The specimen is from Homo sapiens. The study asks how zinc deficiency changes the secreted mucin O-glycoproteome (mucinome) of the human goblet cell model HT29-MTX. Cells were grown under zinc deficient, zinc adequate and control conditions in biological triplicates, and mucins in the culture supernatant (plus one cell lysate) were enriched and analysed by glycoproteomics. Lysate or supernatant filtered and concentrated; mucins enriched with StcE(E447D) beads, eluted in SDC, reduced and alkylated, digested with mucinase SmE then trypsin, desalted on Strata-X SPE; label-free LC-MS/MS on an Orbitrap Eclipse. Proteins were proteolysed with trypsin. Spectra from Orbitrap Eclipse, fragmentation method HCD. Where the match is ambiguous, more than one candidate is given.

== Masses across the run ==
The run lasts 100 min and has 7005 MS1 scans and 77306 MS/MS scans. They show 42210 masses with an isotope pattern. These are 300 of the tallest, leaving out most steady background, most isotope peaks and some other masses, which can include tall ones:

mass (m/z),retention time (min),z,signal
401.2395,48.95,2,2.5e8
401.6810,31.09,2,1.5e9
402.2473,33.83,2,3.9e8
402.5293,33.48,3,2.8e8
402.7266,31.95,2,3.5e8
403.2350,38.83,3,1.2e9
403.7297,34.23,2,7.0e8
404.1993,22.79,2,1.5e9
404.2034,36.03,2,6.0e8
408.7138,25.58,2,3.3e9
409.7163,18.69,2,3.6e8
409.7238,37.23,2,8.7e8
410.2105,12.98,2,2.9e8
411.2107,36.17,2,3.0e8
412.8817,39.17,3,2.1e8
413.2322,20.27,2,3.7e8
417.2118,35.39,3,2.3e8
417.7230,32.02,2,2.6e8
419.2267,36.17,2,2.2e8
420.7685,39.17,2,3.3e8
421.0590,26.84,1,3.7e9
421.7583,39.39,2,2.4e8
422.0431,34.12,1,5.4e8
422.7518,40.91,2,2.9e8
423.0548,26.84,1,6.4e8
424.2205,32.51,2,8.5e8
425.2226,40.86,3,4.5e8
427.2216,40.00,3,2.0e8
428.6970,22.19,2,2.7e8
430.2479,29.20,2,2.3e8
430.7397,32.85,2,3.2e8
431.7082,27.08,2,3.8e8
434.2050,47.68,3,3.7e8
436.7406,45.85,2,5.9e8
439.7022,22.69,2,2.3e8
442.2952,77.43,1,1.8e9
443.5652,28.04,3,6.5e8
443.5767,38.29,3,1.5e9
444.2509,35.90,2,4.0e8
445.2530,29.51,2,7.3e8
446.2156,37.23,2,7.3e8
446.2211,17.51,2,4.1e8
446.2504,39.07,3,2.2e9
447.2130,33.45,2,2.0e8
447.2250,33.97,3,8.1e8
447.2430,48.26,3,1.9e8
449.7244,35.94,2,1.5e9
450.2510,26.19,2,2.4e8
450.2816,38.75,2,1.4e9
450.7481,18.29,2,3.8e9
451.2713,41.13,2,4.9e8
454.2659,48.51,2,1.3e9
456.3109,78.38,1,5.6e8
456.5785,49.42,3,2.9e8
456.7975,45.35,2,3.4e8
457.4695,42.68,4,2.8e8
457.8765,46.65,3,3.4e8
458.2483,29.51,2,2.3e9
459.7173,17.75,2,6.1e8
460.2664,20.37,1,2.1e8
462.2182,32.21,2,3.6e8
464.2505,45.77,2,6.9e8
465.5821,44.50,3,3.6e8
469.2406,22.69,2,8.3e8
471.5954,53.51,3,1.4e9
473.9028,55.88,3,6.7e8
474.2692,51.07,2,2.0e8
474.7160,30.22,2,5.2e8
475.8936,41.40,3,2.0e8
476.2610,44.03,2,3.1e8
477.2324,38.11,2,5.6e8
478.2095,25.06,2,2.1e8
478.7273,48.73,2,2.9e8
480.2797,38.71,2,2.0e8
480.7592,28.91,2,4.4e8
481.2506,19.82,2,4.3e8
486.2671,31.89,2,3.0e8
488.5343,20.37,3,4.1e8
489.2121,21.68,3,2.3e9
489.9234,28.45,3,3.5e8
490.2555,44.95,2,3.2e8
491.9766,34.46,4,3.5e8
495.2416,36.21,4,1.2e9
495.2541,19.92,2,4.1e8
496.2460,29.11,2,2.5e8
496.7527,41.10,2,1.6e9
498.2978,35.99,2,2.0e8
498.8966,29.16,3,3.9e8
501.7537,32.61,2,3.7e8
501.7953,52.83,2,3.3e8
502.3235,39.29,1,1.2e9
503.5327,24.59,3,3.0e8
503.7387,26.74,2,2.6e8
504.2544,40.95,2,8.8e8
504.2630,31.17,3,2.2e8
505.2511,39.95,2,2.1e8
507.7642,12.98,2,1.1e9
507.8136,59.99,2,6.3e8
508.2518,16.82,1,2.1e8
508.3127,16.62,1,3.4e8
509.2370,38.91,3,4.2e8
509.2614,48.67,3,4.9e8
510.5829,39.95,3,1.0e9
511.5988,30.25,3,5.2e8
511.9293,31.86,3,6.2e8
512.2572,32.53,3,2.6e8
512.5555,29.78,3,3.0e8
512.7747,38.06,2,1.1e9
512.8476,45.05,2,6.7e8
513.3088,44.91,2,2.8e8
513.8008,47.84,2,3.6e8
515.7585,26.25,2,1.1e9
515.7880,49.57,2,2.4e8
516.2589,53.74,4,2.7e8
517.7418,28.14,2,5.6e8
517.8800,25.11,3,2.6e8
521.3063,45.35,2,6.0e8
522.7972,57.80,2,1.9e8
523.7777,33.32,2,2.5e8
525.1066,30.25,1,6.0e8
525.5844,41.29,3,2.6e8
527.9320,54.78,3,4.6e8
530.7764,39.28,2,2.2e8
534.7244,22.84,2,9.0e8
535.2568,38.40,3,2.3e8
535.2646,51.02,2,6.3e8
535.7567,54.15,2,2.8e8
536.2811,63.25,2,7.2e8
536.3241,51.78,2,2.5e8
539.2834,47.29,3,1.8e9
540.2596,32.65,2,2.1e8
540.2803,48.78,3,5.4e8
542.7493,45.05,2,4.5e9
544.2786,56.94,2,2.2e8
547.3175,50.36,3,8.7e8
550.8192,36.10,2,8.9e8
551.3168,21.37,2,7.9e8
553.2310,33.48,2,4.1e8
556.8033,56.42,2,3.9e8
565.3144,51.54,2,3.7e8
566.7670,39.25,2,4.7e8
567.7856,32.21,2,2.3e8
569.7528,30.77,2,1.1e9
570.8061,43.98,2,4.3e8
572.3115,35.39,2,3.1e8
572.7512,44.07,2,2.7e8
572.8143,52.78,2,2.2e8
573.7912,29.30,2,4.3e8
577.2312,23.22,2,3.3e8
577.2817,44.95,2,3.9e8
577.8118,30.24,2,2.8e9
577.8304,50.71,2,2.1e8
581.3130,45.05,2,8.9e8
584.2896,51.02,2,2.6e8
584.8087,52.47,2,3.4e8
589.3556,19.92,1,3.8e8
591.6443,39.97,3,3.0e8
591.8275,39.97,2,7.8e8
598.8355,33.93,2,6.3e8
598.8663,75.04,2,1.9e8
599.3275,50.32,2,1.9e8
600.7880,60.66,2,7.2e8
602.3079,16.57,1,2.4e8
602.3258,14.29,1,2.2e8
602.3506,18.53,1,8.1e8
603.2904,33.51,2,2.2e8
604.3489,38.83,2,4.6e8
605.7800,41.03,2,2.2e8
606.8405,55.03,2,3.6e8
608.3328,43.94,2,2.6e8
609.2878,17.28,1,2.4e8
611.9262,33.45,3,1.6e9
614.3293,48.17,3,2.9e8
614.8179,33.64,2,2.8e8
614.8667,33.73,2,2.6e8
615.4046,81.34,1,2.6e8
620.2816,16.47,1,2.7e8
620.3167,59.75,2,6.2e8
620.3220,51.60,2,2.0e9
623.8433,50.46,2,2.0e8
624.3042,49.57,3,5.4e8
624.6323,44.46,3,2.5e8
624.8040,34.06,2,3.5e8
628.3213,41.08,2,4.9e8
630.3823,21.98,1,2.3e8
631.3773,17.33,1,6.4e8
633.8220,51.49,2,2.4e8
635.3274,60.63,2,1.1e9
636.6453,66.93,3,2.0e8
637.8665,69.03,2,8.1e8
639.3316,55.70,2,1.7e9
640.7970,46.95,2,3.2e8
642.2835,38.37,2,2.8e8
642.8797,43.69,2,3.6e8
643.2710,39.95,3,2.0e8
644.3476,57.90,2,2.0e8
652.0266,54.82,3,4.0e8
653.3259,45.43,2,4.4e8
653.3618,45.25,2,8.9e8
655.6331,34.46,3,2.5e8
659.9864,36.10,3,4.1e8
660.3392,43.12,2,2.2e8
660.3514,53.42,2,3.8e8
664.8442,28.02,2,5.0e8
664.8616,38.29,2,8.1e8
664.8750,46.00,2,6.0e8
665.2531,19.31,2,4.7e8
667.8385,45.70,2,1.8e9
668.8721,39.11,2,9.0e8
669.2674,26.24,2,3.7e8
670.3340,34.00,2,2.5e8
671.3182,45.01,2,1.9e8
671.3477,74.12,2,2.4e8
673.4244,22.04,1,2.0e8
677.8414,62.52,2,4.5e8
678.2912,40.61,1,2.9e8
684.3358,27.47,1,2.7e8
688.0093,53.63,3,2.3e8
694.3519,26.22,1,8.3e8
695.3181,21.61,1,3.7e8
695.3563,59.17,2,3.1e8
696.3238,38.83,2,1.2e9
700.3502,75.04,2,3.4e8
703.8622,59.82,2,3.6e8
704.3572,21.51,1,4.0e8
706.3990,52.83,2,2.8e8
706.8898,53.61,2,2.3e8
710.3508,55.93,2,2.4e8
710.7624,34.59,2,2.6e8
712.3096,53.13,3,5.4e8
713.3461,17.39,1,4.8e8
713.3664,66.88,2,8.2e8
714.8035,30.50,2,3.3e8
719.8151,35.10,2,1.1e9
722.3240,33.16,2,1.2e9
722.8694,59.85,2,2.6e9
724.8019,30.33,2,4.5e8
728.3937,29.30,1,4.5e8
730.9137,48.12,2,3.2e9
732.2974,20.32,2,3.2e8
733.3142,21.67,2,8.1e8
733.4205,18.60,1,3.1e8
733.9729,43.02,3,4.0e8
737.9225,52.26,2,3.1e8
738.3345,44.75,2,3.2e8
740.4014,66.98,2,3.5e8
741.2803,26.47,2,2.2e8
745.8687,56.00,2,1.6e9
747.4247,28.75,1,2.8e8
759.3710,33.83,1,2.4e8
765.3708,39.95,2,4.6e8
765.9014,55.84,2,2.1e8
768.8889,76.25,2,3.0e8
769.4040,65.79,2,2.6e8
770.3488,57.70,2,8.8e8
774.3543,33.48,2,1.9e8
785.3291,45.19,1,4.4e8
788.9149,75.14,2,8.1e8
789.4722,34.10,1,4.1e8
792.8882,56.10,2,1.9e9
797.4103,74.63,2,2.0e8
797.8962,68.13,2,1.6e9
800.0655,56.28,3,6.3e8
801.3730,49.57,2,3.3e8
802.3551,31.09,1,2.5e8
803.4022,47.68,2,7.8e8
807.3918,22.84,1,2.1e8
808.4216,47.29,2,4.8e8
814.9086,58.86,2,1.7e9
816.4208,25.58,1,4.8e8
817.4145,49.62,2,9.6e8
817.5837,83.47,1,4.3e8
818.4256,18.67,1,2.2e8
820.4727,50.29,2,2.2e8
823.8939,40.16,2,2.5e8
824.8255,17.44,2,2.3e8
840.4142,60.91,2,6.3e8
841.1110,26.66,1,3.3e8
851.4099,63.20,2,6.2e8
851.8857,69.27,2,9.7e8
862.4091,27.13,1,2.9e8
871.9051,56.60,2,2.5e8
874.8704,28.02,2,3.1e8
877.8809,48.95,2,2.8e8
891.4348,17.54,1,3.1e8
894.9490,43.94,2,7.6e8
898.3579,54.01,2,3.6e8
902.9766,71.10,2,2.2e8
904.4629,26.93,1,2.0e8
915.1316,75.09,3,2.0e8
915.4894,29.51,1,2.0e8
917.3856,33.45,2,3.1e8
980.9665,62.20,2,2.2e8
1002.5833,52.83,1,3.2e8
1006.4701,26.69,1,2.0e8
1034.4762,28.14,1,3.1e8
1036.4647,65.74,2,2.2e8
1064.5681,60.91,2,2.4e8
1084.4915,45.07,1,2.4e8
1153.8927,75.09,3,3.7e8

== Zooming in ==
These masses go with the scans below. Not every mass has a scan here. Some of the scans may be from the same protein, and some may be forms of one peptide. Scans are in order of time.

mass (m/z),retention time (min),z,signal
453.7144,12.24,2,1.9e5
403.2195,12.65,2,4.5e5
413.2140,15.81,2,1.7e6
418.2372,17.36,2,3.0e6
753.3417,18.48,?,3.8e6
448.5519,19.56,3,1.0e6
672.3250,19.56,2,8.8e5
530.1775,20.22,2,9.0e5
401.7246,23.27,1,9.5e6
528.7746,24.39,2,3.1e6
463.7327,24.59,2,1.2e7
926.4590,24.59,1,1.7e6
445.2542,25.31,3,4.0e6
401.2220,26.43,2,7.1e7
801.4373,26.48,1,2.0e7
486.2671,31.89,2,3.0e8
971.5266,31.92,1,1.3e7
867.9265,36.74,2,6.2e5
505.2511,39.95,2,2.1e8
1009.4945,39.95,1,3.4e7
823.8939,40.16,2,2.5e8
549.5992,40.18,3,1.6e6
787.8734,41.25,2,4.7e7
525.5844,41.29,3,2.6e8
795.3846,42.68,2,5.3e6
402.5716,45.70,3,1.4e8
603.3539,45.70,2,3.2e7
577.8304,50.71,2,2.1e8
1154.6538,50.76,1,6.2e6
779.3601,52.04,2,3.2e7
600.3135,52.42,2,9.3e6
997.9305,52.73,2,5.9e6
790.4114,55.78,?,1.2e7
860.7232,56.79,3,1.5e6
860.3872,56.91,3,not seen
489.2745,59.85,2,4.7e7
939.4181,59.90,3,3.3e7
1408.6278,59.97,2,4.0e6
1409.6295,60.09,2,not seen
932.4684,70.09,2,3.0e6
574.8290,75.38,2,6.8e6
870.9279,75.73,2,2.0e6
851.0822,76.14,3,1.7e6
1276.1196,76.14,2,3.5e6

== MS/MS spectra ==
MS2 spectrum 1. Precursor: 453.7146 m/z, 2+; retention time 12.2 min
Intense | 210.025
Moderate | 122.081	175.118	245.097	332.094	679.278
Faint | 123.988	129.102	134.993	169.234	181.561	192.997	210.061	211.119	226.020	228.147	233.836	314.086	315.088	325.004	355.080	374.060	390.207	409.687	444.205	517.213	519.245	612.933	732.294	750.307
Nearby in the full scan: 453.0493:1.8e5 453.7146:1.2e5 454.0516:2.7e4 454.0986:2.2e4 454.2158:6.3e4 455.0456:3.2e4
Putative peptide: ARC(cam)ESQR
Match confidence: fairly confident, 90%
From: Agrin (AGRN, O00468)
Annotated peaks: 679.278 [y(5)] | 175.118 [y(1)] | 211.119 [b(2)-NH3] | 732.294 [b(6)] | 228.147 [b(2)] | 409.687 [y(6)-NH3^2] | 517.213 [b(4)] | 390.207 [y(3)] | 519.245 [y(4)]

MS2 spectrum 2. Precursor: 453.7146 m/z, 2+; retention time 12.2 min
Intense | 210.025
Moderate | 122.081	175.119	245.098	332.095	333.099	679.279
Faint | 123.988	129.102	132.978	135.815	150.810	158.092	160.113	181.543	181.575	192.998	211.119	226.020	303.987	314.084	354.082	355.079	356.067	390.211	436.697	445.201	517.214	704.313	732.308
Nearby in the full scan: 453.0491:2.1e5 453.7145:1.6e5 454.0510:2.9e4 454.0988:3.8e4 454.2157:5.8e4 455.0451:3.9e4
The same precursor as scan 1 and at about the same time. Recurring here: scan 1's b(4), b(6), y(1), y(3) and y(5).
Putative peptide: ARC(cam)ESQR
Match confidence: leaning, 80%
From: Agrin (AGRN, O00468), if the peptide is right
Annotated peaks: 175.119 [y(1)] | 679.279 [y(5)] | 211.119 [b(2)-NH3] | 445.201 [precursor-NH3^2] | 390.211 [y(3)] | 732.308 [b(6)] | 517.214 [b(4)] | 704.313 [a(6)] | 158.092 [y(1)-NH3]

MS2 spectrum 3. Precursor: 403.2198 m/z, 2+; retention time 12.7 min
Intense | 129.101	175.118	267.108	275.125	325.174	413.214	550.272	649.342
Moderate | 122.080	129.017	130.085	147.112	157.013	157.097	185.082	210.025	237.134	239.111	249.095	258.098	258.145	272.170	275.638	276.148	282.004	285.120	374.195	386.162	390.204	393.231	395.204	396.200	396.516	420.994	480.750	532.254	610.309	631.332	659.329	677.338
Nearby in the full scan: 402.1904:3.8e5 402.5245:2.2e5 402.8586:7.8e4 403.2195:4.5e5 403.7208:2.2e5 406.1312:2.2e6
Putative peptide: GVVHHEK
Match confidence: fairly confident, 95%
From: Receptor-type tyrosine-protein phosphatase gamma (PTPRG, P23470)
Annotated peaks: 129.101 [a(2)] | 413.214 [y(3)] | 649.342 [y(5)] | 550.272 [y(4)] | 275.125 [int(HH)] | 325.174 [y(5)^2] | 267.108 [int(HE)] | 157.097 [b(2)] | 275.638 [y(4)^2] | 147.112 [y(1)] | 237.134 [int(VH)] | 374.195 [int(VHH)] | 130.085 [y(1)-NH3] | 258.145 [y(2)-H2O] | 532.254 [y(4)-H2O] | 631.332 [y(5)-H2O] | 393.231 [b(4)] | 395.204 [y(3)-H2O] | 659.329 [b(6)]

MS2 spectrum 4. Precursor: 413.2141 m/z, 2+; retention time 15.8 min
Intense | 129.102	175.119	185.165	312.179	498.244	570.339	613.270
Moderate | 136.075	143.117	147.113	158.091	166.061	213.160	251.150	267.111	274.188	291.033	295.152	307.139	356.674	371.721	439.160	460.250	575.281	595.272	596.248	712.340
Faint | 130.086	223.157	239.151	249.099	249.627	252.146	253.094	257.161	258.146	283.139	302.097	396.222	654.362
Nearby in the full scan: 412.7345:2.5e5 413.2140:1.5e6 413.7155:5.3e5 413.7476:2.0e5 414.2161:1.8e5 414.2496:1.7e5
Putative peptide: IHDGEVR
Match confidence: confident, 99%
From: Fer-1-like protein 6 (FER1L6, Q2WGJ9)
Annotated peaks: 175.119 [y(1)] | 712.340 [y(6)] | 356.674 [y(6)^2] | 575.281 [y(5)] | 274.188 [y(2)] | 460.250 [y(4)] | 251.150 [b(2)] | 158.091 [y(1)-NH3] | 439.160 [int(HDGE)] | 257.161 [y(2)-NH3] | 302.097 [int(DGE)] | 223.157 [a(2)]

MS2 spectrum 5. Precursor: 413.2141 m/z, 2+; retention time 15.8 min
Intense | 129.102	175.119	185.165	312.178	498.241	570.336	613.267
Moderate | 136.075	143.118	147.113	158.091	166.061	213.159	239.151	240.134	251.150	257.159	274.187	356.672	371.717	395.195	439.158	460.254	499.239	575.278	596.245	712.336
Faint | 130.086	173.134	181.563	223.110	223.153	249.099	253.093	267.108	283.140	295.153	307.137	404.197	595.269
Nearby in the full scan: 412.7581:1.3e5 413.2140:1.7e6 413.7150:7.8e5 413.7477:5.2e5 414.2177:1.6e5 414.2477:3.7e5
Same precursor as scan 4 and at about the same time. Shared peaks include scan 4's b(2), y(1), y(2), y(4), y(5), y(6) and y(6)^2.
Putative peptide: IHDGEVR
Match confidence: confident, 99%
From: Fer-1-like protein 6 (FER1L6, Q2WGJ9)
Annotated peaks: 175.119 [y(1)] | 356.672 [y(6)^2] | 575.278 [y(5)] | 712.336 [y(6)] | 274.187 [y(2)] | 460.254 [y(4)] | 257.159 [y(2)-NH3] | 158.091 [y(1)-NH3] | 439.158 [int(HDGE)] | 251.150 [b(2)] | 223.153 [a(2)]

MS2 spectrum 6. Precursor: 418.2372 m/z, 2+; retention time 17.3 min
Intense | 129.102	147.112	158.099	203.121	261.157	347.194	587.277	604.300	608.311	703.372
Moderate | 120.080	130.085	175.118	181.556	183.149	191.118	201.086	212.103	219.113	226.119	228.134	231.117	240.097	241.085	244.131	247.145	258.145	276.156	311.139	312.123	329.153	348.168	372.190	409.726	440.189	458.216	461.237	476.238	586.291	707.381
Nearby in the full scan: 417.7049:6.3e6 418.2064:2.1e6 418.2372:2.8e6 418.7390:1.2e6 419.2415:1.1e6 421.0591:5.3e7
Putative peptide: KVFAENK
Match confidence: confident, 99%
From: Anterior gradient protein 2 homolog (AGR2, O95994)
Annotated peaks: 129.102 [y(1)-H2O] | 147.112 [y(1)] | 608.311 [y(5)] | 261.157 [y(2)] | 707.381 [y(6)] | 130.085 [y(1)-NH3] | 461.237 [y(4)] | 231.117 [y(4)^2] | 120.080 [immonium F] | 372.190 [y(3)-H2O] | 244.131 [y(2)-NH3] | 409.726 [precursor-NH3^2]

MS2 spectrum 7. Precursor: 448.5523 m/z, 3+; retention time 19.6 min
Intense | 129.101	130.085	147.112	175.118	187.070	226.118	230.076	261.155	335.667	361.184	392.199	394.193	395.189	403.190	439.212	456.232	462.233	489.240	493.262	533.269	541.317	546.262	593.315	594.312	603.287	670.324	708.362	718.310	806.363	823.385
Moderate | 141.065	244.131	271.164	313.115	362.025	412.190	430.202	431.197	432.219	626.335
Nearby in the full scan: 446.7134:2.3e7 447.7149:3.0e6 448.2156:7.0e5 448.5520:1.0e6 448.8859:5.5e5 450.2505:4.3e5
Putative peptide: ARGGNIGDGGGAADR
Match confidence: confident, 99%
From: Transitional endoplasmic reticulum ATPase (VCP, P55072)
Annotated peaks: 456.232 [b(5)] | 175.118 [y(1)] | 603.287 [y(7)] | 230.076 [int(GDG)] | 361.184 [y(3)] | 546.262 [y(6)] | 489.240 [y(5)] | 718.310 [y(8)] | 432.219 [y(4)] | 626.335 [b(7)]

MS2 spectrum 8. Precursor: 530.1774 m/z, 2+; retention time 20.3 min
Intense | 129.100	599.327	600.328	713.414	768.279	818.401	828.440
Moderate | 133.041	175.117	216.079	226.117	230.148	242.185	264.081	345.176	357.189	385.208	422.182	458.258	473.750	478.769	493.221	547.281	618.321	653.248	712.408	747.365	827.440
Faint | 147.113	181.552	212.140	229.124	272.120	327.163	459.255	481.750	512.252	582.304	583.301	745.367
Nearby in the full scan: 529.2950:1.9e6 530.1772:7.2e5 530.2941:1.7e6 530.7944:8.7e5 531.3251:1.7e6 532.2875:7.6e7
Putative peptide: C(cam)MDC(cam)ASC(cam)R
Match confidence: fairly confident, 90%
From: Tumor necrosis factor receptor superfamily member 12A (TNFRSF12A, Q9NP84)
Annotated peaks: 768.279 [y(6)] | 175.117 [y(1)] | 653.248 [y(5)] | 264.081 [a(2)] | 493.221 [y(4)] | 422.182 [y(3)] | 133.041 [a(1)]

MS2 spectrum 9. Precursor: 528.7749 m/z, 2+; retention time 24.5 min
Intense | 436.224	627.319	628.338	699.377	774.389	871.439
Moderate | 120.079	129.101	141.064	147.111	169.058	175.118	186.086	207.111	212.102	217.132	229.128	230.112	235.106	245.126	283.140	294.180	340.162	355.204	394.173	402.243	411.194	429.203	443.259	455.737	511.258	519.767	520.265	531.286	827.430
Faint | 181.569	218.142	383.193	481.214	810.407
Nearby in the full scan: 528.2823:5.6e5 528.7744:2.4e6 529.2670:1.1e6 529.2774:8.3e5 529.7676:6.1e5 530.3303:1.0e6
Putative peptide: AGTQAPEGVAR
Match confidence: confident, 99%
From: CDK5 regulatory subunit-associated protein 3 (CDK5RAP3, Q96JB5)
Annotated peaks: 628.338 [y(6)] | 699.377 [y(7)] | 212.102 [b(3)-H2O] | 827.430 [y(8)] | 230.112 [b(3)] | 402.243 [y(4)] | 175.118 [y(1)] | 340.162 [b(4)-H2O] | 520.265 [precursor-NH3^2] | 229.128 [y(2)-NH3] | 411.194 [b(5)-H2O] | 519.767 [precursor-H2O^2] | 531.286 [y(5)] | 429.203 [b(5)] | 455.737 [y(9)-H2O^2] | 383.193 [int(PEGV)] | 810.407 [y(8)-NH3]

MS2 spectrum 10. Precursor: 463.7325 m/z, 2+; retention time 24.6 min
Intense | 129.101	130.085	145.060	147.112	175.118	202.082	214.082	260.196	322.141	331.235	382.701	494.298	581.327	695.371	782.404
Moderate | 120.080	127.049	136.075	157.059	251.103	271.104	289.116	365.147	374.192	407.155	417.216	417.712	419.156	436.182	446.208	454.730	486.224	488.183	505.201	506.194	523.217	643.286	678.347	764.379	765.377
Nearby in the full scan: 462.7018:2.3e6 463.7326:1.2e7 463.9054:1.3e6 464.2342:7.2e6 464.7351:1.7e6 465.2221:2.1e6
Putative peptide: GSSNSYAIK
Match confidence: confident, 99%
From: Small ribosomal subunit protein uS7 (RPS5, P46782)
Annotated peaks: 782.404 [y(7)] | 147.112 [y(1)] | 695.371 [y(6)] | 581.327 [y(5)] | 382.701 [y(7)-H2O^2] | 130.085 [y(1)-NH3] | 145.060 [b(2)] | 260.196 [y(2)] | 331.235 [y(3)] | 129.101 [y(1)-H2O] | 494.298 [y(4)] | 322.141 [int(SYA)] | 202.082 [int(SN)] | 214.082 [b(3)-H2O] | 454.730 [precursor-H2O^2] | 678.347 [y(6)-NH3] | 765.377 [y(7)-NH3] | 136.075 [immonium Y] | 436.182 [int(NSYA)] | 251.103 [int(SY)] | 271.104 [int(SSN-H2O)] | 365.147 [int(NSY)] | 289.116 [int(SSN)] | 127.049 [b(2)-H2O]

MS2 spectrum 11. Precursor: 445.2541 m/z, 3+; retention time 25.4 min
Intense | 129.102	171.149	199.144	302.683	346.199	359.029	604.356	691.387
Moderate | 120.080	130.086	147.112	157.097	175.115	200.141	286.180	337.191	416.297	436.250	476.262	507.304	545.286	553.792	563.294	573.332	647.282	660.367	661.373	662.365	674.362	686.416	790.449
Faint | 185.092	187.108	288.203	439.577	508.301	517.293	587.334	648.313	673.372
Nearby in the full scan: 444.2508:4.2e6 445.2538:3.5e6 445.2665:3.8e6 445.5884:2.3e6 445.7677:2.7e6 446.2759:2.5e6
Putative peptide: KVFAENKEIQK
Match confidence: leaning, 75%
From: Anterior gradient protein 2 homolog (AGR2, O95994), if the peptide is right
Annotated peaks: 129.102 [y(1)-H2O] | 130.086 [y(1)-NH3] | 147.112 [y(1)] | 120.080 [immonium F] | 545.286 [y(9)-NH3^2] | 553.792 [y(9)^2] | 439.577 [precursor-NH3^3] | 517.293 [y(4)]

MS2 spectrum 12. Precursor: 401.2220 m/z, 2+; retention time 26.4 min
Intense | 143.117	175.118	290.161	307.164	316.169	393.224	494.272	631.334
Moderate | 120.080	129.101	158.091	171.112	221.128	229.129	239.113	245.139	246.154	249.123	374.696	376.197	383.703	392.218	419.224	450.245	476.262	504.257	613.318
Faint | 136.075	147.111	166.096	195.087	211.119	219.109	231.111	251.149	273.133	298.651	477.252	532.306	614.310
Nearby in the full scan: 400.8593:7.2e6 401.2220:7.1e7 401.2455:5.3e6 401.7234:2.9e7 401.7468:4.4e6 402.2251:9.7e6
Putative peptide: GLHTFAR
Match confidence: confident, 99%
From: Agrin (AGRN, O00468)
Annotated peaks: 494.272 [y(4)] | 316.169 [y(5)^2] | 307.164 [y(5)-H2O^2] | 143.117 [a(2)] | 631.334 [y(5)] | 175.118 [y(1)] | 393.224 [y(3)] | 290.161 [b(3)-H2O] | 229.129 [y(2)-NH3] | 239.113 [int(HT)] | 221.128 [int(TF-CO)] | 158.091 [y(1)-NH3] | 392.218 [precursor-H2O^2] | 246.154 [y(2)] | 249.123 [int(TF)] | 613.318 [y(5)-H2O] | 171.112 [b(2)] | 476.262 [y(4)-H2O] | 120.080 [immonium F] | 376.197 [y(3)-NH3] | 614.310 [y(5)-NH3] | 477.252 [y(4)-NH3] | 251.149 [int(LH)] | 211.119 [int(HT-CO)] | 231.111 [int(TF-H2O)]

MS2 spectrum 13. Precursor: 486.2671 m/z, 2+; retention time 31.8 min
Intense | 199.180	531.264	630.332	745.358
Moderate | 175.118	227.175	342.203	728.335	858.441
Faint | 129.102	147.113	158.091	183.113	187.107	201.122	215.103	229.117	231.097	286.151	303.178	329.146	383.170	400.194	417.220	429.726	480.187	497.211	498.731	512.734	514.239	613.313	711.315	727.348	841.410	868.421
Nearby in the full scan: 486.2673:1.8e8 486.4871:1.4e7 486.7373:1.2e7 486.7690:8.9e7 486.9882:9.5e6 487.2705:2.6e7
Putative peptide: LLDVNNQR
Match confidence: confident, 99%
From: Agrin (AGRN, O00468)
Annotated peaks: 745.358 [y(6)] | 199.180 [a(2)] | 630.332 [y(5)] | 531.264 [y(4)] | 858.441 [y(7)] | 227.175 [b(2)] | 342.203 [b(3)] | 728.335 [y(6)-NH3] | 175.118 [y(1)] | 187.107 [int(DV-CO)] | 417.220 [y(3)] | 514.239 [y(4)-NH3] | 303.178 [y(2)] | 400.194 [y(3)-NH3] | 286.151 [y(2)-NH3] | 229.117 [int(LD)] | 215.103 [int(DV)] | 841.410 [y(7)-NH3] | 429.726 [y(7)^2] | 727.348 [y(6)-H2O] | 158.091 [y(1)-NH3] | 329.146 [int(DVN)] | 201.122 [int(LD-CO)]

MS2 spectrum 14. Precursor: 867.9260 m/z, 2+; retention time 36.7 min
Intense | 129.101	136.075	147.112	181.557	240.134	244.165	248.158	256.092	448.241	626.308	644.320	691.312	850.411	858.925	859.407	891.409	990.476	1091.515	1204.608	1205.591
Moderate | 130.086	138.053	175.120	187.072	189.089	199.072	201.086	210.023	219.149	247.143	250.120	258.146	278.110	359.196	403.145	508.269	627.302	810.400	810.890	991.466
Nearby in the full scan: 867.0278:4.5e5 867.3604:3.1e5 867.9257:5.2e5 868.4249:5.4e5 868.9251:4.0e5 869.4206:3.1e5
Putative peptide: DTGEKLTVAENEAETK
Match confidence: confident, 99%
From: Bifunctional glutamate/proline--tRNA ligase (EPRS1, P07814)
Annotated peaks: 129.101 [y(1)-H2O] | 248.158 [y(2)] | 1091.515 [y(10)] | 891.409 [y(8)] | 644.320 [b(6)] | 859.407 [precursor-NH3^2] | 147.112 [y(1)] | 1204.608 [y(11)] | 256.092 [b(3)-H2O] | 990.476 [y(9)] | 858.925 [precursor-H2O^2] | 240.134 [int(EK-H2O)] | 691.312 [y(6)] | 448.241 [y(4)] | 626.308 [b(6)-H2O] | 810.400 [y(15)^2] | 258.146 [int(EK)] | 403.145 [b(4)] | 130.086 [y(1)-NH3] | 189.089 [a(2)] | 627.302 [b(6)-NH3] | 359.196 [y(3)-H2O] | 199.072 [b(2)-H2O] | 187.072 [int(GE)] | 201.086 [int(AE)]

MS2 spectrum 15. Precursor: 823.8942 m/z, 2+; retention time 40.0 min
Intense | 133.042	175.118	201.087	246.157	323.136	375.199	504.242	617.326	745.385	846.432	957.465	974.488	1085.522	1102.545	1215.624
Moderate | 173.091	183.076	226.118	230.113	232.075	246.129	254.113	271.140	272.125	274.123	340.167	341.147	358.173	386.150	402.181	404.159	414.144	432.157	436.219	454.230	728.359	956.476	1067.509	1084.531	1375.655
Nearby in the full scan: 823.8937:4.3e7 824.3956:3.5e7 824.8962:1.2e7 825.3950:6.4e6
Putative peptide: EAAC(cam)LQQTQIEEAR
Match confidence: confident, 99%
From: Agrin (AGRN, O00468)
Annotated peaks: 1102.545 [y(9)] | 974.488 [y(8)] | 846.432 [y(7)] | 1215.624 [y(10)] | 1085.522 [y(9)-NH3] | 504.242 [y(4)] | 133.042 [immonium C(cam)] | 617.326 [y(5)] | 745.385 [y(6)] | 246.157 [y(2)] | 375.199 [y(3)] | 175.118 [y(1)] | 201.087 [b(2)] | 957.465 [y(8)-NH3] | 1375.655 [y(11)] | 232.075 [int(AC(cam))] | 414.144 [b(4)-H2O] | 173.091 [a(2)] | 956.476 [y(8)-H2O] | 272.125 [b(3)] | 432.157 [b(4)] | 246.129 [int(C(cam)L-CO)] | 1084.531 [y(9)-H2O] | 274.123 [int(C(cam)L)] | 230.113 [int(QT)] | 402.181 [int(C(cam)LQ)] | 254.113 [b(3)-H2O] | 183.076 [b(2)-H2O] | 728.359 [y(6)-NH3] | 358.173 [y(3)-NH3] | 404.159 [a(4)]

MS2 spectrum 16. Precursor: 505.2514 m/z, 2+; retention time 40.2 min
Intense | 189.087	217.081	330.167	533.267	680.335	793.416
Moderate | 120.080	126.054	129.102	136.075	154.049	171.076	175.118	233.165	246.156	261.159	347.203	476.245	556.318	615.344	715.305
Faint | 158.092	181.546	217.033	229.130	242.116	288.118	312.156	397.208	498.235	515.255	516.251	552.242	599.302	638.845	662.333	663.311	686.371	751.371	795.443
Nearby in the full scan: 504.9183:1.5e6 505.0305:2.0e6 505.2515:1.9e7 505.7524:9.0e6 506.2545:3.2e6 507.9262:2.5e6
Putative peptide: SELFGETAR
Match confidence: confident, 99%
From: Agrin (AGRN, O00468)
Annotated peaks: 680.335 [y(6)] | 533.267 [y(5)] | 217.081 [b(2)] | 793.416 [y(7)] | 189.087 [a(2)] | 330.167 [b(3)] | 175.118 [y(1)] | 347.203 [y(3)] | 233.165 [int(LF-CO)] | 120.080 [immonium F] | 246.156 [y(2)] | 476.245 [y(4)] | 261.159 [int(LF)] | 158.092 [y(1)-NH3] | 229.130 [y(2)-NH3] | 312.156 [b(3)-H2O] | 397.208 [y(7)^2] | 288.118 [int(GET)] | 515.255 [y(5)-H2O]

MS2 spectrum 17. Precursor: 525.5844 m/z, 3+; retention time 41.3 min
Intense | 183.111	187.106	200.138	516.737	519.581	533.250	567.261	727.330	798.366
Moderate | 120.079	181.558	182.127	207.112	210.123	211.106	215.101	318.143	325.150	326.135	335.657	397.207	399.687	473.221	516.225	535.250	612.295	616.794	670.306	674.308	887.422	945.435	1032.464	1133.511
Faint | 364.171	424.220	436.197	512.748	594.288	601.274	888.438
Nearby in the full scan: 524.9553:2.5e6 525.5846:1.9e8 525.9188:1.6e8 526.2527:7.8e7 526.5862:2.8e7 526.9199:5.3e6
Putative peptide: QVDVTSFAGHPC(cam)TR
Match confidence: confident, 99%
From: Agrin (AGRN, O00468)
Annotated peaks: 533.250 [y(4)] | 567.261 [y(10)^2] | 519.581 [precursor-H2O^3] | 727.330 [y(6)] | 798.366 [y(7)] | 200.138 [a(2)] | 187.106 [int(VD-CO)] | 516.737 [y(9)^2] | 674.308 [y(12)^2] | 473.221 [y(8)^2] | 120.079 [immonium F] | 326.135 [b(3)-NH3] | 670.306 [y(5)] | 399.687 [y(7)^2] | 945.435 [y(8)] | 887.422 [b(9)-H2O] | 1032.464 [y(9)] | 215.101 [int(VD)] | 335.657 [y(5)^2] | 325.150 [b(3)-H2O] | 211.106 [b(2)-NH3] | 516.225 [y(4)-NH3] | 210.123 [b(2)-H2O] | 616.794 [y(11)^2] | 1133.511 [y(10)] | 612.295 [b(6)-H2O] | 364.171 [y(6)^2] | 424.220 [b(4)-H2O] | 436.197 [y(3)] | 512.748 [b(10)-H2O^2]

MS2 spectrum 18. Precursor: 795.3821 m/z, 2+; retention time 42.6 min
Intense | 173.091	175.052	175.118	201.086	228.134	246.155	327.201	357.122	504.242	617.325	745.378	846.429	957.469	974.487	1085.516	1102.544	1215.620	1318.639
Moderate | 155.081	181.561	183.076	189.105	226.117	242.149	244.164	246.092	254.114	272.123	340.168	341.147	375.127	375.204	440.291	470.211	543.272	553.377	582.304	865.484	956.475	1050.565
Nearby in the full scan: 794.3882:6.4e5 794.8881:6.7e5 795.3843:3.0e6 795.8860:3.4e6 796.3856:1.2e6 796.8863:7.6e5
Compared with scan 15, the neutral mass is about 57.02 Da lighter. Shared peaks include that scan's y(2), y(4), y(5), y(6), y(7), y(8), y(9) and y(10). Shifted by that mass: scan 15's b(4) to 375.127, y(11) to 1318.639.
Putative peptide: EAACLQQTQIEEAR
Match confidence: confident, 99%
From: Agrin (AGRN, O00468)
Annotated peaks: 974.487 [y(8)] | 1102.544 [y(9)] | 846.429 [y(7)] | 357.122 [b(4)-H2O] | 246.155 [y(2)] | 1085.516 [y(9)-NH3] | 504.242 [y(4)] | 1215.620 [y(10)] | 201.086 [b(2)] | 745.378 [y(6)] | 617.325 [y(5)] | 957.469 [y(8)-NH3] | 175.118 [y(1)] | 1318.639 [y(11)] | 173.091 [a(2)] | 175.052 [int(AC)] | 272.123 [b(3)] | 254.114 [b(3)-H2O] | 956.475 [y(8)-H2O] | 375.127 [b(4)] | 242.149 [int(LQ)] | 470.211 [b(5)-H2O] | 183.076 [b(2)-H2O] | 246.092 [int(AAC)]

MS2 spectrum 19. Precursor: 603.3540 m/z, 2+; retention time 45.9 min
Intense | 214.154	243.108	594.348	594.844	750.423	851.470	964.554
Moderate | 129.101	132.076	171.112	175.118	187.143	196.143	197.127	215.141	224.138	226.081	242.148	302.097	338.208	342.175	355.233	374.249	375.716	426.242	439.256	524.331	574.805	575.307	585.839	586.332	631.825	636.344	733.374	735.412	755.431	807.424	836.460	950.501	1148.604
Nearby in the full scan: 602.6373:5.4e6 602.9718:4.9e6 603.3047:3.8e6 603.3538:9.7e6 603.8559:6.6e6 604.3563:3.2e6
Putative peptide: QLLTPEHVLR
Match confidence: confident, 99%
From: Agrin (AGRN, O00468)
Annotated peaks: 750.423 [y(6)] | 594.844 [precursor-NH3^2] | 964.554 [y(8)] | 594.348 [precursor-H2O^2] | 851.470 [y(7)] | 214.154 [a(2)] | 242.148 [b(2)] | 175.118 [y(1)] | 224.138 [b(2)-H2O] | 524.331 [y(4)] | 636.344 [y(5)-NH3] | 375.716 [y(6)^2] | 355.233 [b(3)] | 439.256 [b(4)-NH3] | 338.208 [b(3)-NH3] | 426.242 [y(7)^2]
Further peaks fit a co-eluting peptide: NQVAMNPTNTVFDAKR [z=3] - 243.108 [b(2)] | 342.175 [b(3)] | 374.249 [y(3)] | 735.412 [y(6)] | 836.460 [y(7)] | 950.501 [y(8)] | 1148.604 [y(10)]

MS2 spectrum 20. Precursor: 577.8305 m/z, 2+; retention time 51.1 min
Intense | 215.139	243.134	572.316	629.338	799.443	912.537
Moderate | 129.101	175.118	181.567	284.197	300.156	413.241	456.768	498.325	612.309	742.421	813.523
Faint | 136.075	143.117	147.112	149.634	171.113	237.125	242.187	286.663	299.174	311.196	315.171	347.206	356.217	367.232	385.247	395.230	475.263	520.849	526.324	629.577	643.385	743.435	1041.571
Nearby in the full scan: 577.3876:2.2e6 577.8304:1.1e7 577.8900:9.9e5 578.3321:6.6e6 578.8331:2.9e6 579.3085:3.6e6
Putative peptide: LELGIGPGAATR
Match confidence: confident, 99%
From: Agrin (AGRN, O00468)
Annotated peaks: 629.338 [y(7)] | 799.443 [y(9)] | 912.537 [y(10)] | 243.134 [b(2)] | 572.316 [y(6)] | 215.139 [a(2)] | 413.241 [b(4)] | 742.421 [y(8)] | 456.768 [y(10)^2] | 300.156 [int(ELG)] | 284.197 [int(LGI)] | 175.118 [y(1)] | 612.309 [y(7)-NH3] | 171.113 [int(LG)] | 475.263 [y(5)] | 1041.571 [y(11)] | 526.324 [b(5)] | 286.663 [y(6)^2] | 385.247 [a(4)] | 356.217 [b(3)] | 143.117 [int(LG-CO)] | 315.171 [y(7)^2] | 347.206 [y(3)] | 395.230 [b(4)-H2O]

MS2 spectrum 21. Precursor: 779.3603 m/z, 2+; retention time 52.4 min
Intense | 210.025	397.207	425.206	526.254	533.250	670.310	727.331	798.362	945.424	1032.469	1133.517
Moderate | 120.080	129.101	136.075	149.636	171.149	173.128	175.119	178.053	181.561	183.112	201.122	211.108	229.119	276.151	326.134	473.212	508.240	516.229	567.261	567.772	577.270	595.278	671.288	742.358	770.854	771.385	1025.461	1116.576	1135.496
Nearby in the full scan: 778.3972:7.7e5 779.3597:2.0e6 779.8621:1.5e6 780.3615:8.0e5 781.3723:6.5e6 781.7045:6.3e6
Against scan 17, this peptide measures about 17.03 Da lighter. The peaks in common include that scan's y(4), y(5), y(6), y(7), y(8), y(9), y(10) and y(10)^2.
Putative peptide: (pyro)-QVDVTSFAGHPC(cam)TR
Match confidence: confident, 99%
From: Agrin (AGRN, O00468)
Annotated peaks: 533.250 [y(4)] | 1133.517 [y(10)] | 727.331 [y(6)] | 798.362 [y(7)] | 1032.469 [y(9)] | 526.254 [b(5)] | 397.207 [a(4)] | 425.206 [b(4)] | 945.424 [y(8)] | 670.310 [y(5)] | 516.229 [y(4)-NH3] | 326.134 [b(3)] | 1025.461 [b(10)] | 201.122 [int(VT)] | 175.119 [y(1)] | 770.854 [precursor-NH3^2] | 567.261 [y(10)^2] | 183.112 [a(2)] | 595.278 [b(6)-H2O] | 120.080 [immonium F] | 211.108 [b(2)] | 508.240 [b(5)-H2O] | 173.128 [int(VT-CO)]

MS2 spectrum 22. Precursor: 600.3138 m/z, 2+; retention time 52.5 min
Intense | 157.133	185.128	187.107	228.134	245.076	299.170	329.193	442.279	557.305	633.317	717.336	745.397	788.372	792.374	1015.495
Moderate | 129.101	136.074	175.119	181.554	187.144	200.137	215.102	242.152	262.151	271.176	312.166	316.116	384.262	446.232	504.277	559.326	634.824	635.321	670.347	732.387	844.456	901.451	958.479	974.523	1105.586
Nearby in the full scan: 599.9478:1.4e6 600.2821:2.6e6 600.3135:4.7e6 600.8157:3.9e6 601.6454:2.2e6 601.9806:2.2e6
Putative peptide: ALGGLAC(cam)DLPGR
Match confidence: confident, 99%
From: Mesothelin (MSLN, Q13421)
Annotated peaks: 1015.495 [y(10)] | 788.372 [y(7)] | 717.336 [y(6)] | 157.133 [a(2)] | 329.193 [y(3)] | 442.279 [y(4)] | 228.134 [int(LGG)] | 299.170 [b(4)] | 185.128 [b(2)] | 557.305 [y(5)] | 175.119 [y(1)] | 901.451 [y(8)] | 958.479 [y(9)] | 312.166 [y(3)-NH3] | 271.176 [a(4)] | 242.152 [b(3)]

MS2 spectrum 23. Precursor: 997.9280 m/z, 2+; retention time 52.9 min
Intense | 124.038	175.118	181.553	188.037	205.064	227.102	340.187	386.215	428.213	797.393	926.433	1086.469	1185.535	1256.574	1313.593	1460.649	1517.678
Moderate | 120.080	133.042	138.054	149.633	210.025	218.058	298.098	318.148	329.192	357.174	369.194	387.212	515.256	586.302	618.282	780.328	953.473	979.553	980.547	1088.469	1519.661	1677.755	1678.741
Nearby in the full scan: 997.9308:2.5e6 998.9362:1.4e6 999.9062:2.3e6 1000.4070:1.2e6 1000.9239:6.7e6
Putative peptide: GM(ox)LC(cam)GFGAVC(cam)EPNAEGPGR
Match confidence: confident, 99%
From: Agrin (AGRN, O00468)
Annotated peaks: 797.393 [y(8)] | 1313.593 [y(13)] | 1086.469 [y(10)] | 386.215 [y(4)] | 205.064 [b(2)] | 1185.535 [y(11)] | 1517.678 [y(15)] | 175.118 [y(1)] | 1256.574 [y(12)] | 926.433 [y(9)] | 1460.649 [y(14)] | 227.102 [int(EP)] | 318.148 [b(3)] | 329.192 [y(3)] | 133.042 [immonium C(cam)] | 515.256 [y(5)] | 586.302 [y(6)] | 218.058 [int(C(cam)G)] | 120.080 [immonium F] | 369.194 [y(4)-NH3]

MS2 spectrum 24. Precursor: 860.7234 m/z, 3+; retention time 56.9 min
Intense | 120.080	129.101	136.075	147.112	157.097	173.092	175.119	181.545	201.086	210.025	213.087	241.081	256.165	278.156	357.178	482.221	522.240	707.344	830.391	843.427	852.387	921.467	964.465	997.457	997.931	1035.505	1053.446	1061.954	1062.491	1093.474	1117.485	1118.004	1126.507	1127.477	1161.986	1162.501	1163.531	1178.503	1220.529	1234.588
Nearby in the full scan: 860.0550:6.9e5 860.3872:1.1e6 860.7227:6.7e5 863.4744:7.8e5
Putative peptide: VGVAEEGDYTC(cam)YAQNTLGKDEMK picked at isotope +2
Match confidence: fairly confident, 90%
From: Immunoglobulin superfamily member 10 (IGSF10, Q6WRI0)
Annotated peaks: 136.075 [immonium Y] | 129.101 [a(2)] | 1234.588 [y(11)] | 707.344 [y(6)] | 256.165 [b(3)] | 147.112 [y(1)] | 1061.954 [y(18)^2] | 157.097 [b(2)] | 1035.505 [y(9)] | 357.178 [int(GVAE)] | 1053.446 [y(18)-NH3^2] | 921.467 [y(8)] | 1117.485 [y(19)-H2O^2] | 1161.986 [y(20)^2] | 278.156 [y(2)]

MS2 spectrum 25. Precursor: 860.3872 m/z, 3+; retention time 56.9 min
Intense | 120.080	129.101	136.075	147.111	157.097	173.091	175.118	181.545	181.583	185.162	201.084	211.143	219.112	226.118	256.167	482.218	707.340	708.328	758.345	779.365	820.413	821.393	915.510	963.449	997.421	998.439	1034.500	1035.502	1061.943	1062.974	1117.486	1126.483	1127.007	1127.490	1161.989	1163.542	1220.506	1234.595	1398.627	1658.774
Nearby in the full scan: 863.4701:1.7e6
Putative peptide: VGVAEEGDYTC(cam)YAQNTLGKDEMK picked at isotope +1
Match confidence: confident, 99%
From: Immunoglobulin superfamily member 10 (IGSF10, Q6WRI0)
Annotated peaks: 136.075 [immonium Y] | 129.101 [a(2)] | 1161.989 [y(20)^2] | 707.340 [y(6)] | 997.421 [y(17)^2] | 1061.943 [y(18)^2] | 1035.502 [y(9)] | 1163.542 [y(10)] | 157.097 [b(2)] | 1234.595 [y(11)] | 1117.486 [y(19)-H2O^2] | 147.111 [y(1)] | 256.167 [b(3)] | 1126.483 [y(19)^2] | 201.084 [int(AE)] | 820.413 [y(7)] | 173.091 [int(AE-CO)] | 1658.774 [y(14)] | 779.365 [y(13)^2]

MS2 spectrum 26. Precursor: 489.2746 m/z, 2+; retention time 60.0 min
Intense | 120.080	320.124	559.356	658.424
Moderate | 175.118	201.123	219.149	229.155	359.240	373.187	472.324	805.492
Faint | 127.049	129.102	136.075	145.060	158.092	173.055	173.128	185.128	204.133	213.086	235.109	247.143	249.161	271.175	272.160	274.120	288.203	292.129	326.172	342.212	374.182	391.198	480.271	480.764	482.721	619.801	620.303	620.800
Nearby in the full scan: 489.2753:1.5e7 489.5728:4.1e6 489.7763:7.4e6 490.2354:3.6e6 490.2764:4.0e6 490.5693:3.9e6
Putative peptide: GDFVSLALR
Match confidence: confident, 99%
From: Agrin (AGRN, O00468)
Annotated peaks: 559.356 [y(5)] | 120.080 [immonium F] | 658.424 [y(6)] | 320.124 [b(3)] | 201.123 [int(SL)] | 219.149 [int(FV-CO)] | 175.118 [y(1)] | 472.324 [y(4)] | 359.240 [y(3)] | 805.492 [y(7)] | 288.203 [y(2)] | 272.160 [int(SLA)] | 271.175 [y(2)-NH3] | 247.143 [int(FV)] | 173.055 [b(2)] | 342.212 [y(3)-NH3] | 292.129 [a(3)] | 480.271 [precursor-H2O^2] | 173.128 [int(SL-CO)] | 185.128 [int(LA)] | 158.092 [y(1)-NH3] | 145.060 [a(2)] | 480.764 [precursor-NH3^2]

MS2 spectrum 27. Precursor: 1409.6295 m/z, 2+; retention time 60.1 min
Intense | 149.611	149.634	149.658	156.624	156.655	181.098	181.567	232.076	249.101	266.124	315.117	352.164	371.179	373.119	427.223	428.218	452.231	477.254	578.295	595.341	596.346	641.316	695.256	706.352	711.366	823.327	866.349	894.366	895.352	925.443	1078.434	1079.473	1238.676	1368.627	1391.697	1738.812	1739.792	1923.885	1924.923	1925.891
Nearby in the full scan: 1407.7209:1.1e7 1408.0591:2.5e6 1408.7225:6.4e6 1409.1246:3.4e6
Putative peptide: HQGPC(cam)DQAPSPC(cam)LGVQC(cam)AFGATC(cam)AVK picked at isotope +2
Match confidence: fairly confident, 90%
From: Agrin (AGRN, O00468)
Annotated peaks: 894.366 [b(8)] | 266.124 [b(2)] | 706.352 [y(7)] | 578.295 [y(5)] | 695.256 [b(6)] | 249.101 [b(2)-NH3] | 1078.434 [b(10)] | 823.327 [b(7)] | 373.119 [int(PC(cam)D)] | 1738.812 [y(16)] | 1368.627 [y(13)] | 477.254 [y(4)]

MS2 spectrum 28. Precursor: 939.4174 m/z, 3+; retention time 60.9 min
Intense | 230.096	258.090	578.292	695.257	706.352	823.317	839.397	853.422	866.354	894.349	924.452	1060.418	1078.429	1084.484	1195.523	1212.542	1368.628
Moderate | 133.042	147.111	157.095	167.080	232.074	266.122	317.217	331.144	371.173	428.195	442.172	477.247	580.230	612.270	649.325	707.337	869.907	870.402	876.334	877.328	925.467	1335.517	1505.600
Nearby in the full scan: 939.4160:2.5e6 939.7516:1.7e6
Putative peptide: HQGPC(cam)DQAPSPC(cam)LGVQC(cam)AFGATC(cam)AVK
Match confidence: confident, 99%
From: Agrin (AGRN, O00468)
Annotated peaks: 894.349 [b(8)] | 1078.429 [b(10)] | 706.352 [y(7)] | 1084.484 [y(10)] | 1368.628 [y(13)] | 258.090 [int(PC(cam))] | 853.422 [y(8)] | 1212.542 [y(11)] | 924.452 [y(9)] | 823.317 [b(7)] | 1195.523 [y(11)-NH3] | 230.096 [int(PC(cam)-CO)] | 578.292 [y(5)] | 1060.418 [b(10)-H2O] | 695.257 [b(6)] | 866.354 [a(8)] | 266.122 [b(2)] | 477.247 [y(4)] | 428.195 [int(PC(cam)LG)] | 877.328 [b(8)-NH3] | 371.173 [int(PC(cam)L)] | 331.144 [int(C(cam)LG)] | 1335.517 [b(12)] | 870.402 [y(16)^2 iso1] | 133.042 [immonium C(cam)] | 232.074 [int(C(cam)A)] | 147.111 [y(1)] | 649.325 [y(6)] | 157.095 [int(GV)] | 869.907 [y(16)^2] | 442.172 [int(PSPC(cam))] | 580.230 [b(5)] | 1505.600 [b(14)] | 876.334 [b(8)-H2O] | 317.217 [y(3)]

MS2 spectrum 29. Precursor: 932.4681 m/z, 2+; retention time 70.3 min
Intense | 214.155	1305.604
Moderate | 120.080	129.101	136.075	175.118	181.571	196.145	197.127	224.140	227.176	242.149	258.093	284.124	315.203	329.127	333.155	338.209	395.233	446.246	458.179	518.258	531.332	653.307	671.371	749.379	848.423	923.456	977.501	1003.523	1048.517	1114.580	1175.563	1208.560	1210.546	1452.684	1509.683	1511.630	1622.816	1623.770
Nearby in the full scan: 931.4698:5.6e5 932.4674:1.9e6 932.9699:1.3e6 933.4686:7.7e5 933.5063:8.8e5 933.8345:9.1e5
Putative peptide: QLLGFPC(cam)AEVSGLSTER
Match confidence: confident, 99%
From: Mesothelin (MSLN, Q13421)
Annotated peaks: 1305.604 [y(12)] | 214.155 [a(2)] | 1509.683 [y(14)] | 242.149 [b(2)] | 749.379 [y(7)] | 338.209 [b(3)-NH3] | 1048.517 [y(10)] | 653.307 [y(12)^2] | 120.080 [immonium F] | 395.233 [b(4)-NH3] | 258.093 [int(PC(cam))] | 923.456 [precursor-H2O^2] | 175.118 [y(1)] | 1208.560 [y(11)] | 977.501 [y(9)] | 1452.684 [y(13)] | 1622.816 [y(15)] | 227.176 [int(LL)] | 329.127 [int(PC(cam)A)] | 224.140 [b(2)-H2O]

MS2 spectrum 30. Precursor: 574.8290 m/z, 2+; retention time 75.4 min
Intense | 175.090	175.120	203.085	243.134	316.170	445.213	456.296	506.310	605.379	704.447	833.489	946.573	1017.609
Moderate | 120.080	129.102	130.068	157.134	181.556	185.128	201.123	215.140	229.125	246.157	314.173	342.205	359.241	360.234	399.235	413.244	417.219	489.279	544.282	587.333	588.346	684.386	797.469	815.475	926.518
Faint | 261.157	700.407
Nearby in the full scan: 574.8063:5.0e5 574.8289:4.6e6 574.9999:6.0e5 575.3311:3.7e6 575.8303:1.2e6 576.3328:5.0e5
Putative peptide: MALEVVFLAR
Match confidence: confident, 99%
From: Agrin (AGRN, O00468)
Annotated peaks: 833.489 [y(7)] | 704.447 [y(6)] | 605.379 [y(5)] | 203.085 [b(2)] | 946.573 [y(8)] | 175.090 [a(2)] | 506.310 [y(4)] | 243.134 [int(LE)] | 1017.609 [y(9)] | 316.170 [b(3)] | 175.120 [y(1)] | 445.213 [b(4)] | 342.205 [int(LEV)] | 215.140 [int(LE-CO)] | 359.241 [y(3)] | 185.128 [int(AL)] | 314.173 [int(ALE)] | 246.157 [y(2)] | 120.080 [immonium F] | 157.134 [int(AL-CO)] | 413.244 [int(ALEV)] | 544.282 [b(5)] | 815.475 [y(7)-H2O] | 489.279 [y(4)-NH3] | 588.346 [y(5)-NH3] | 417.219 [a(4)]

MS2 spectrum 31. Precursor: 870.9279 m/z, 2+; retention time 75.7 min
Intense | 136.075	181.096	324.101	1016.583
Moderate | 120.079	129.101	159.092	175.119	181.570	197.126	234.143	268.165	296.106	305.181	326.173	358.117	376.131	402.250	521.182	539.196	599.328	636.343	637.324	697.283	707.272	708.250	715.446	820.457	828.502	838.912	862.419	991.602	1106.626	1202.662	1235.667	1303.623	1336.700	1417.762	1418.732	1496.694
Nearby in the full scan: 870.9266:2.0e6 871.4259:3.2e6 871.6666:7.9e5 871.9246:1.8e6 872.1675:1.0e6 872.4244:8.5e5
Putative peptide: YC(cam)NTWPVAISMLASK
Match confidence: confident, 99%
From: Sorbitol dehydrogenase (SORD, Q00796)
Annotated peaks: 1016.583 [y(10)] | 324.101 [b(2)] | 136.075 [immonium Y] | 1202.662 [y(11)] | 268.165 [int(PVA)] | 636.343 [y(6)] | 539.196 [b(4)] | 1417.762 [y(13)] | 820.457 [y(8)] | 521.182 [b(4)-H2O] | 129.101 [y(1)-H2O] | 707.272 [b(5)-H2O] | 862.419 [precursor-NH3^2] | 296.106 [a(2)] | 376.131 [int(C(cam)NT)] | 159.092 [immonium W] | 708.250 [b(5)-NH3] | 234.143 [y(2)] | 358.117 [int(C(cam)NT-H2O)] | 305.181 [y(3)]

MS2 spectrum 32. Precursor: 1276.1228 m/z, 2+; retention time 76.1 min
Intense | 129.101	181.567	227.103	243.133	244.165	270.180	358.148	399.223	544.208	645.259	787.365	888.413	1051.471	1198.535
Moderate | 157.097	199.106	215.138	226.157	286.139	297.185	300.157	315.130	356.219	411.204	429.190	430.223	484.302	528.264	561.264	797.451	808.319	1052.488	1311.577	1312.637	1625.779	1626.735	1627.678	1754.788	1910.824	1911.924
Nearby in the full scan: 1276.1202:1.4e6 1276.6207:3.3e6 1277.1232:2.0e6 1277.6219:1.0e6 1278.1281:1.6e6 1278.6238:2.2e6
Putative peptide: GVLELEGVEGQELFYTPEMADPK
Match confidence: confident, 99%
From: Agrin (AGRN, O00468)
Annotated peaks: 244.165 [y(2)] | 544.208 [int(PEMAD)] | 787.365 [y(7)] | 243.133 [int(LE)] | 888.413 [y(8)] | 227.103 [int(PE)] | 399.223 [b(4)] | 1198.535 [y(10)] | 1051.471 [y(9)] | 270.180 [b(3)] | 129.101 [a(2)] | 215.138 [int(LE-CO)] | 300.157 [int(LEG)] | 286.139 [int(EGV)] | 1754.788 [y(15)] | 199.106 [int(TP)] | 561.264 [y(5)] | 797.451 [b(8)] | 430.223 [y(4)] | 315.130 [int(EGQ)] | 356.219 [int(LEL)] | 157.097 [b(2)]

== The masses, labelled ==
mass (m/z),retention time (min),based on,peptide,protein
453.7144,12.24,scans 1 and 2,ARC(cam)ESQR,AGRN
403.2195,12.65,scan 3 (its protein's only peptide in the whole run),GVVHHEK,PTPRG (rests on one peptide)
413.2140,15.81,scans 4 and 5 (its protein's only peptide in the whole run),IHDGEVR,FER1L6 (rests on one peptide)
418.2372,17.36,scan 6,KVFAENK,AGR2
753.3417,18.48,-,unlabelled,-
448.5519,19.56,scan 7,ARGGNIGDGGGAADR,VCP
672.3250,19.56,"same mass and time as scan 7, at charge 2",ARGGNIGDGGGAADR,VCP
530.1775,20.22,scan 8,C(cam)MDC(cam)ASC(cam)R,TNFRSF12A
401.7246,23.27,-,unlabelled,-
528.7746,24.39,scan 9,AGTQAPEGVAR,CDK5RAP3
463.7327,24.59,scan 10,GSSNSYAIK,RPS5
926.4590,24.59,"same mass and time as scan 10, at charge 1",GSSNSYAIK,RPS5
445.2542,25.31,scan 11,KVFAENKEIQK (uncertain),"AGR2, if the peptide is right"
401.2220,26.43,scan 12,GLHTFAR,AGRN
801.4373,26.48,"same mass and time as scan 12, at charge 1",GLHTFAR,AGRN
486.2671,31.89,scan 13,LLDVNNQR,AGRN
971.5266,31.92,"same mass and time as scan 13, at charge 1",LLDVNNQR,AGRN
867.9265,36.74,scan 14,DTGEKLTVAENEAETK,EPRS1
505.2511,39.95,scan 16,SELFGETAR,AGRN
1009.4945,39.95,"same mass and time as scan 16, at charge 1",SELFGETAR,AGRN
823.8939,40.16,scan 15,EAAC(cam)LQQTQIEEAR,AGRN
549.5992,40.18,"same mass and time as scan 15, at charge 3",EAAC(cam)LQQTQIEEAR,AGRN
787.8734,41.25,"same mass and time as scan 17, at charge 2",QVDVTSFAGHPC(cam)TR,AGRN
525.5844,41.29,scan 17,QVDVTSFAGHPC(cam)TR,AGRN
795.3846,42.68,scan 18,EAACLQQTQIEEAR,AGRN
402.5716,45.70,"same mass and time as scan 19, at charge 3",QLLTPEHVLR,AGRN
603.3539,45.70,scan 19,QLLTPEHVLR,AGRN
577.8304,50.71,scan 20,LELGIGPGAATR,AGRN
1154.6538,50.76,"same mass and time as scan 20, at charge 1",LELGIGPGAATR,AGRN
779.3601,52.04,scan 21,(pyro)-QVDVTSFAGHPC(cam)TR,AGRN
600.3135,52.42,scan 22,ALGGLAC(cam)DLPGR,MSLN
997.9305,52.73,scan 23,GM(ox)LC(cam)GFGAVC(cam)EPNAEGPGR,AGRN
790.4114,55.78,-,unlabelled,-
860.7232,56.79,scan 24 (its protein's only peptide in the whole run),VGVAEEGDYTC(cam)YAQNTLGKDEMK picked at isotope +2,IGSF10 (rests on one peptide)
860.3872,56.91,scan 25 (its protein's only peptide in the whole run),VGVAEEGDYTC(cam)YAQNTLGKDEMK picked at isotope +1,IGSF10 (rests on one peptide)
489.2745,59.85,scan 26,GDFVSLALR,AGRN
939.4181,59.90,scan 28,HQGPC(cam)DQAPSPC(cam)LGVQC(cam)AFGATC(cam)AVK,AGRN
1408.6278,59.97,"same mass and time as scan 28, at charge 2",HQGPC(cam)DQAPSPC(cam)LGVQC(cam)AFGATC(cam)AVK,AGRN
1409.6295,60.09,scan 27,HQGPC(cam)DQAPSPC(cam)LGVQC(cam)AFGATC(cam)AVK picked at isotope +2,AGRN
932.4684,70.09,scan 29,QLLGFPC(cam)AEVSGLSTER,MSLN
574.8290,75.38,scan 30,MALEVVFLAR,AGRN
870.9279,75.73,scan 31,YC(cam)NTWPVAISMLASK,SORD
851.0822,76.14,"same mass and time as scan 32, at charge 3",GVLELEGVEGQELFYTPEMADPK,AGRN
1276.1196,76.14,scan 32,GVLELEGVEGQELFYTPEMADPK,AGRN

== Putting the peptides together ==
- Scans 1, 12, 13, 15, 16, 17, 18, 19, 20, 21, 23, 26, 27, 28, 30 and 32: 13 peptides of Agrin (AGRN, O00468). These scans cover residues 174-192, 457-482, 647-660, 734-740, 1136-1167, 1522-1541, 1650-1656, 1662-1671, 1688-1696 and 1801-1824 of its 2068 residues. Scan 2 may belong here too.
- Scans 22 and 29: 2 peptides of Mesothelin (MSLN, Q13421). These scans cover residues 65-81 and 184-195 of its 630 residues.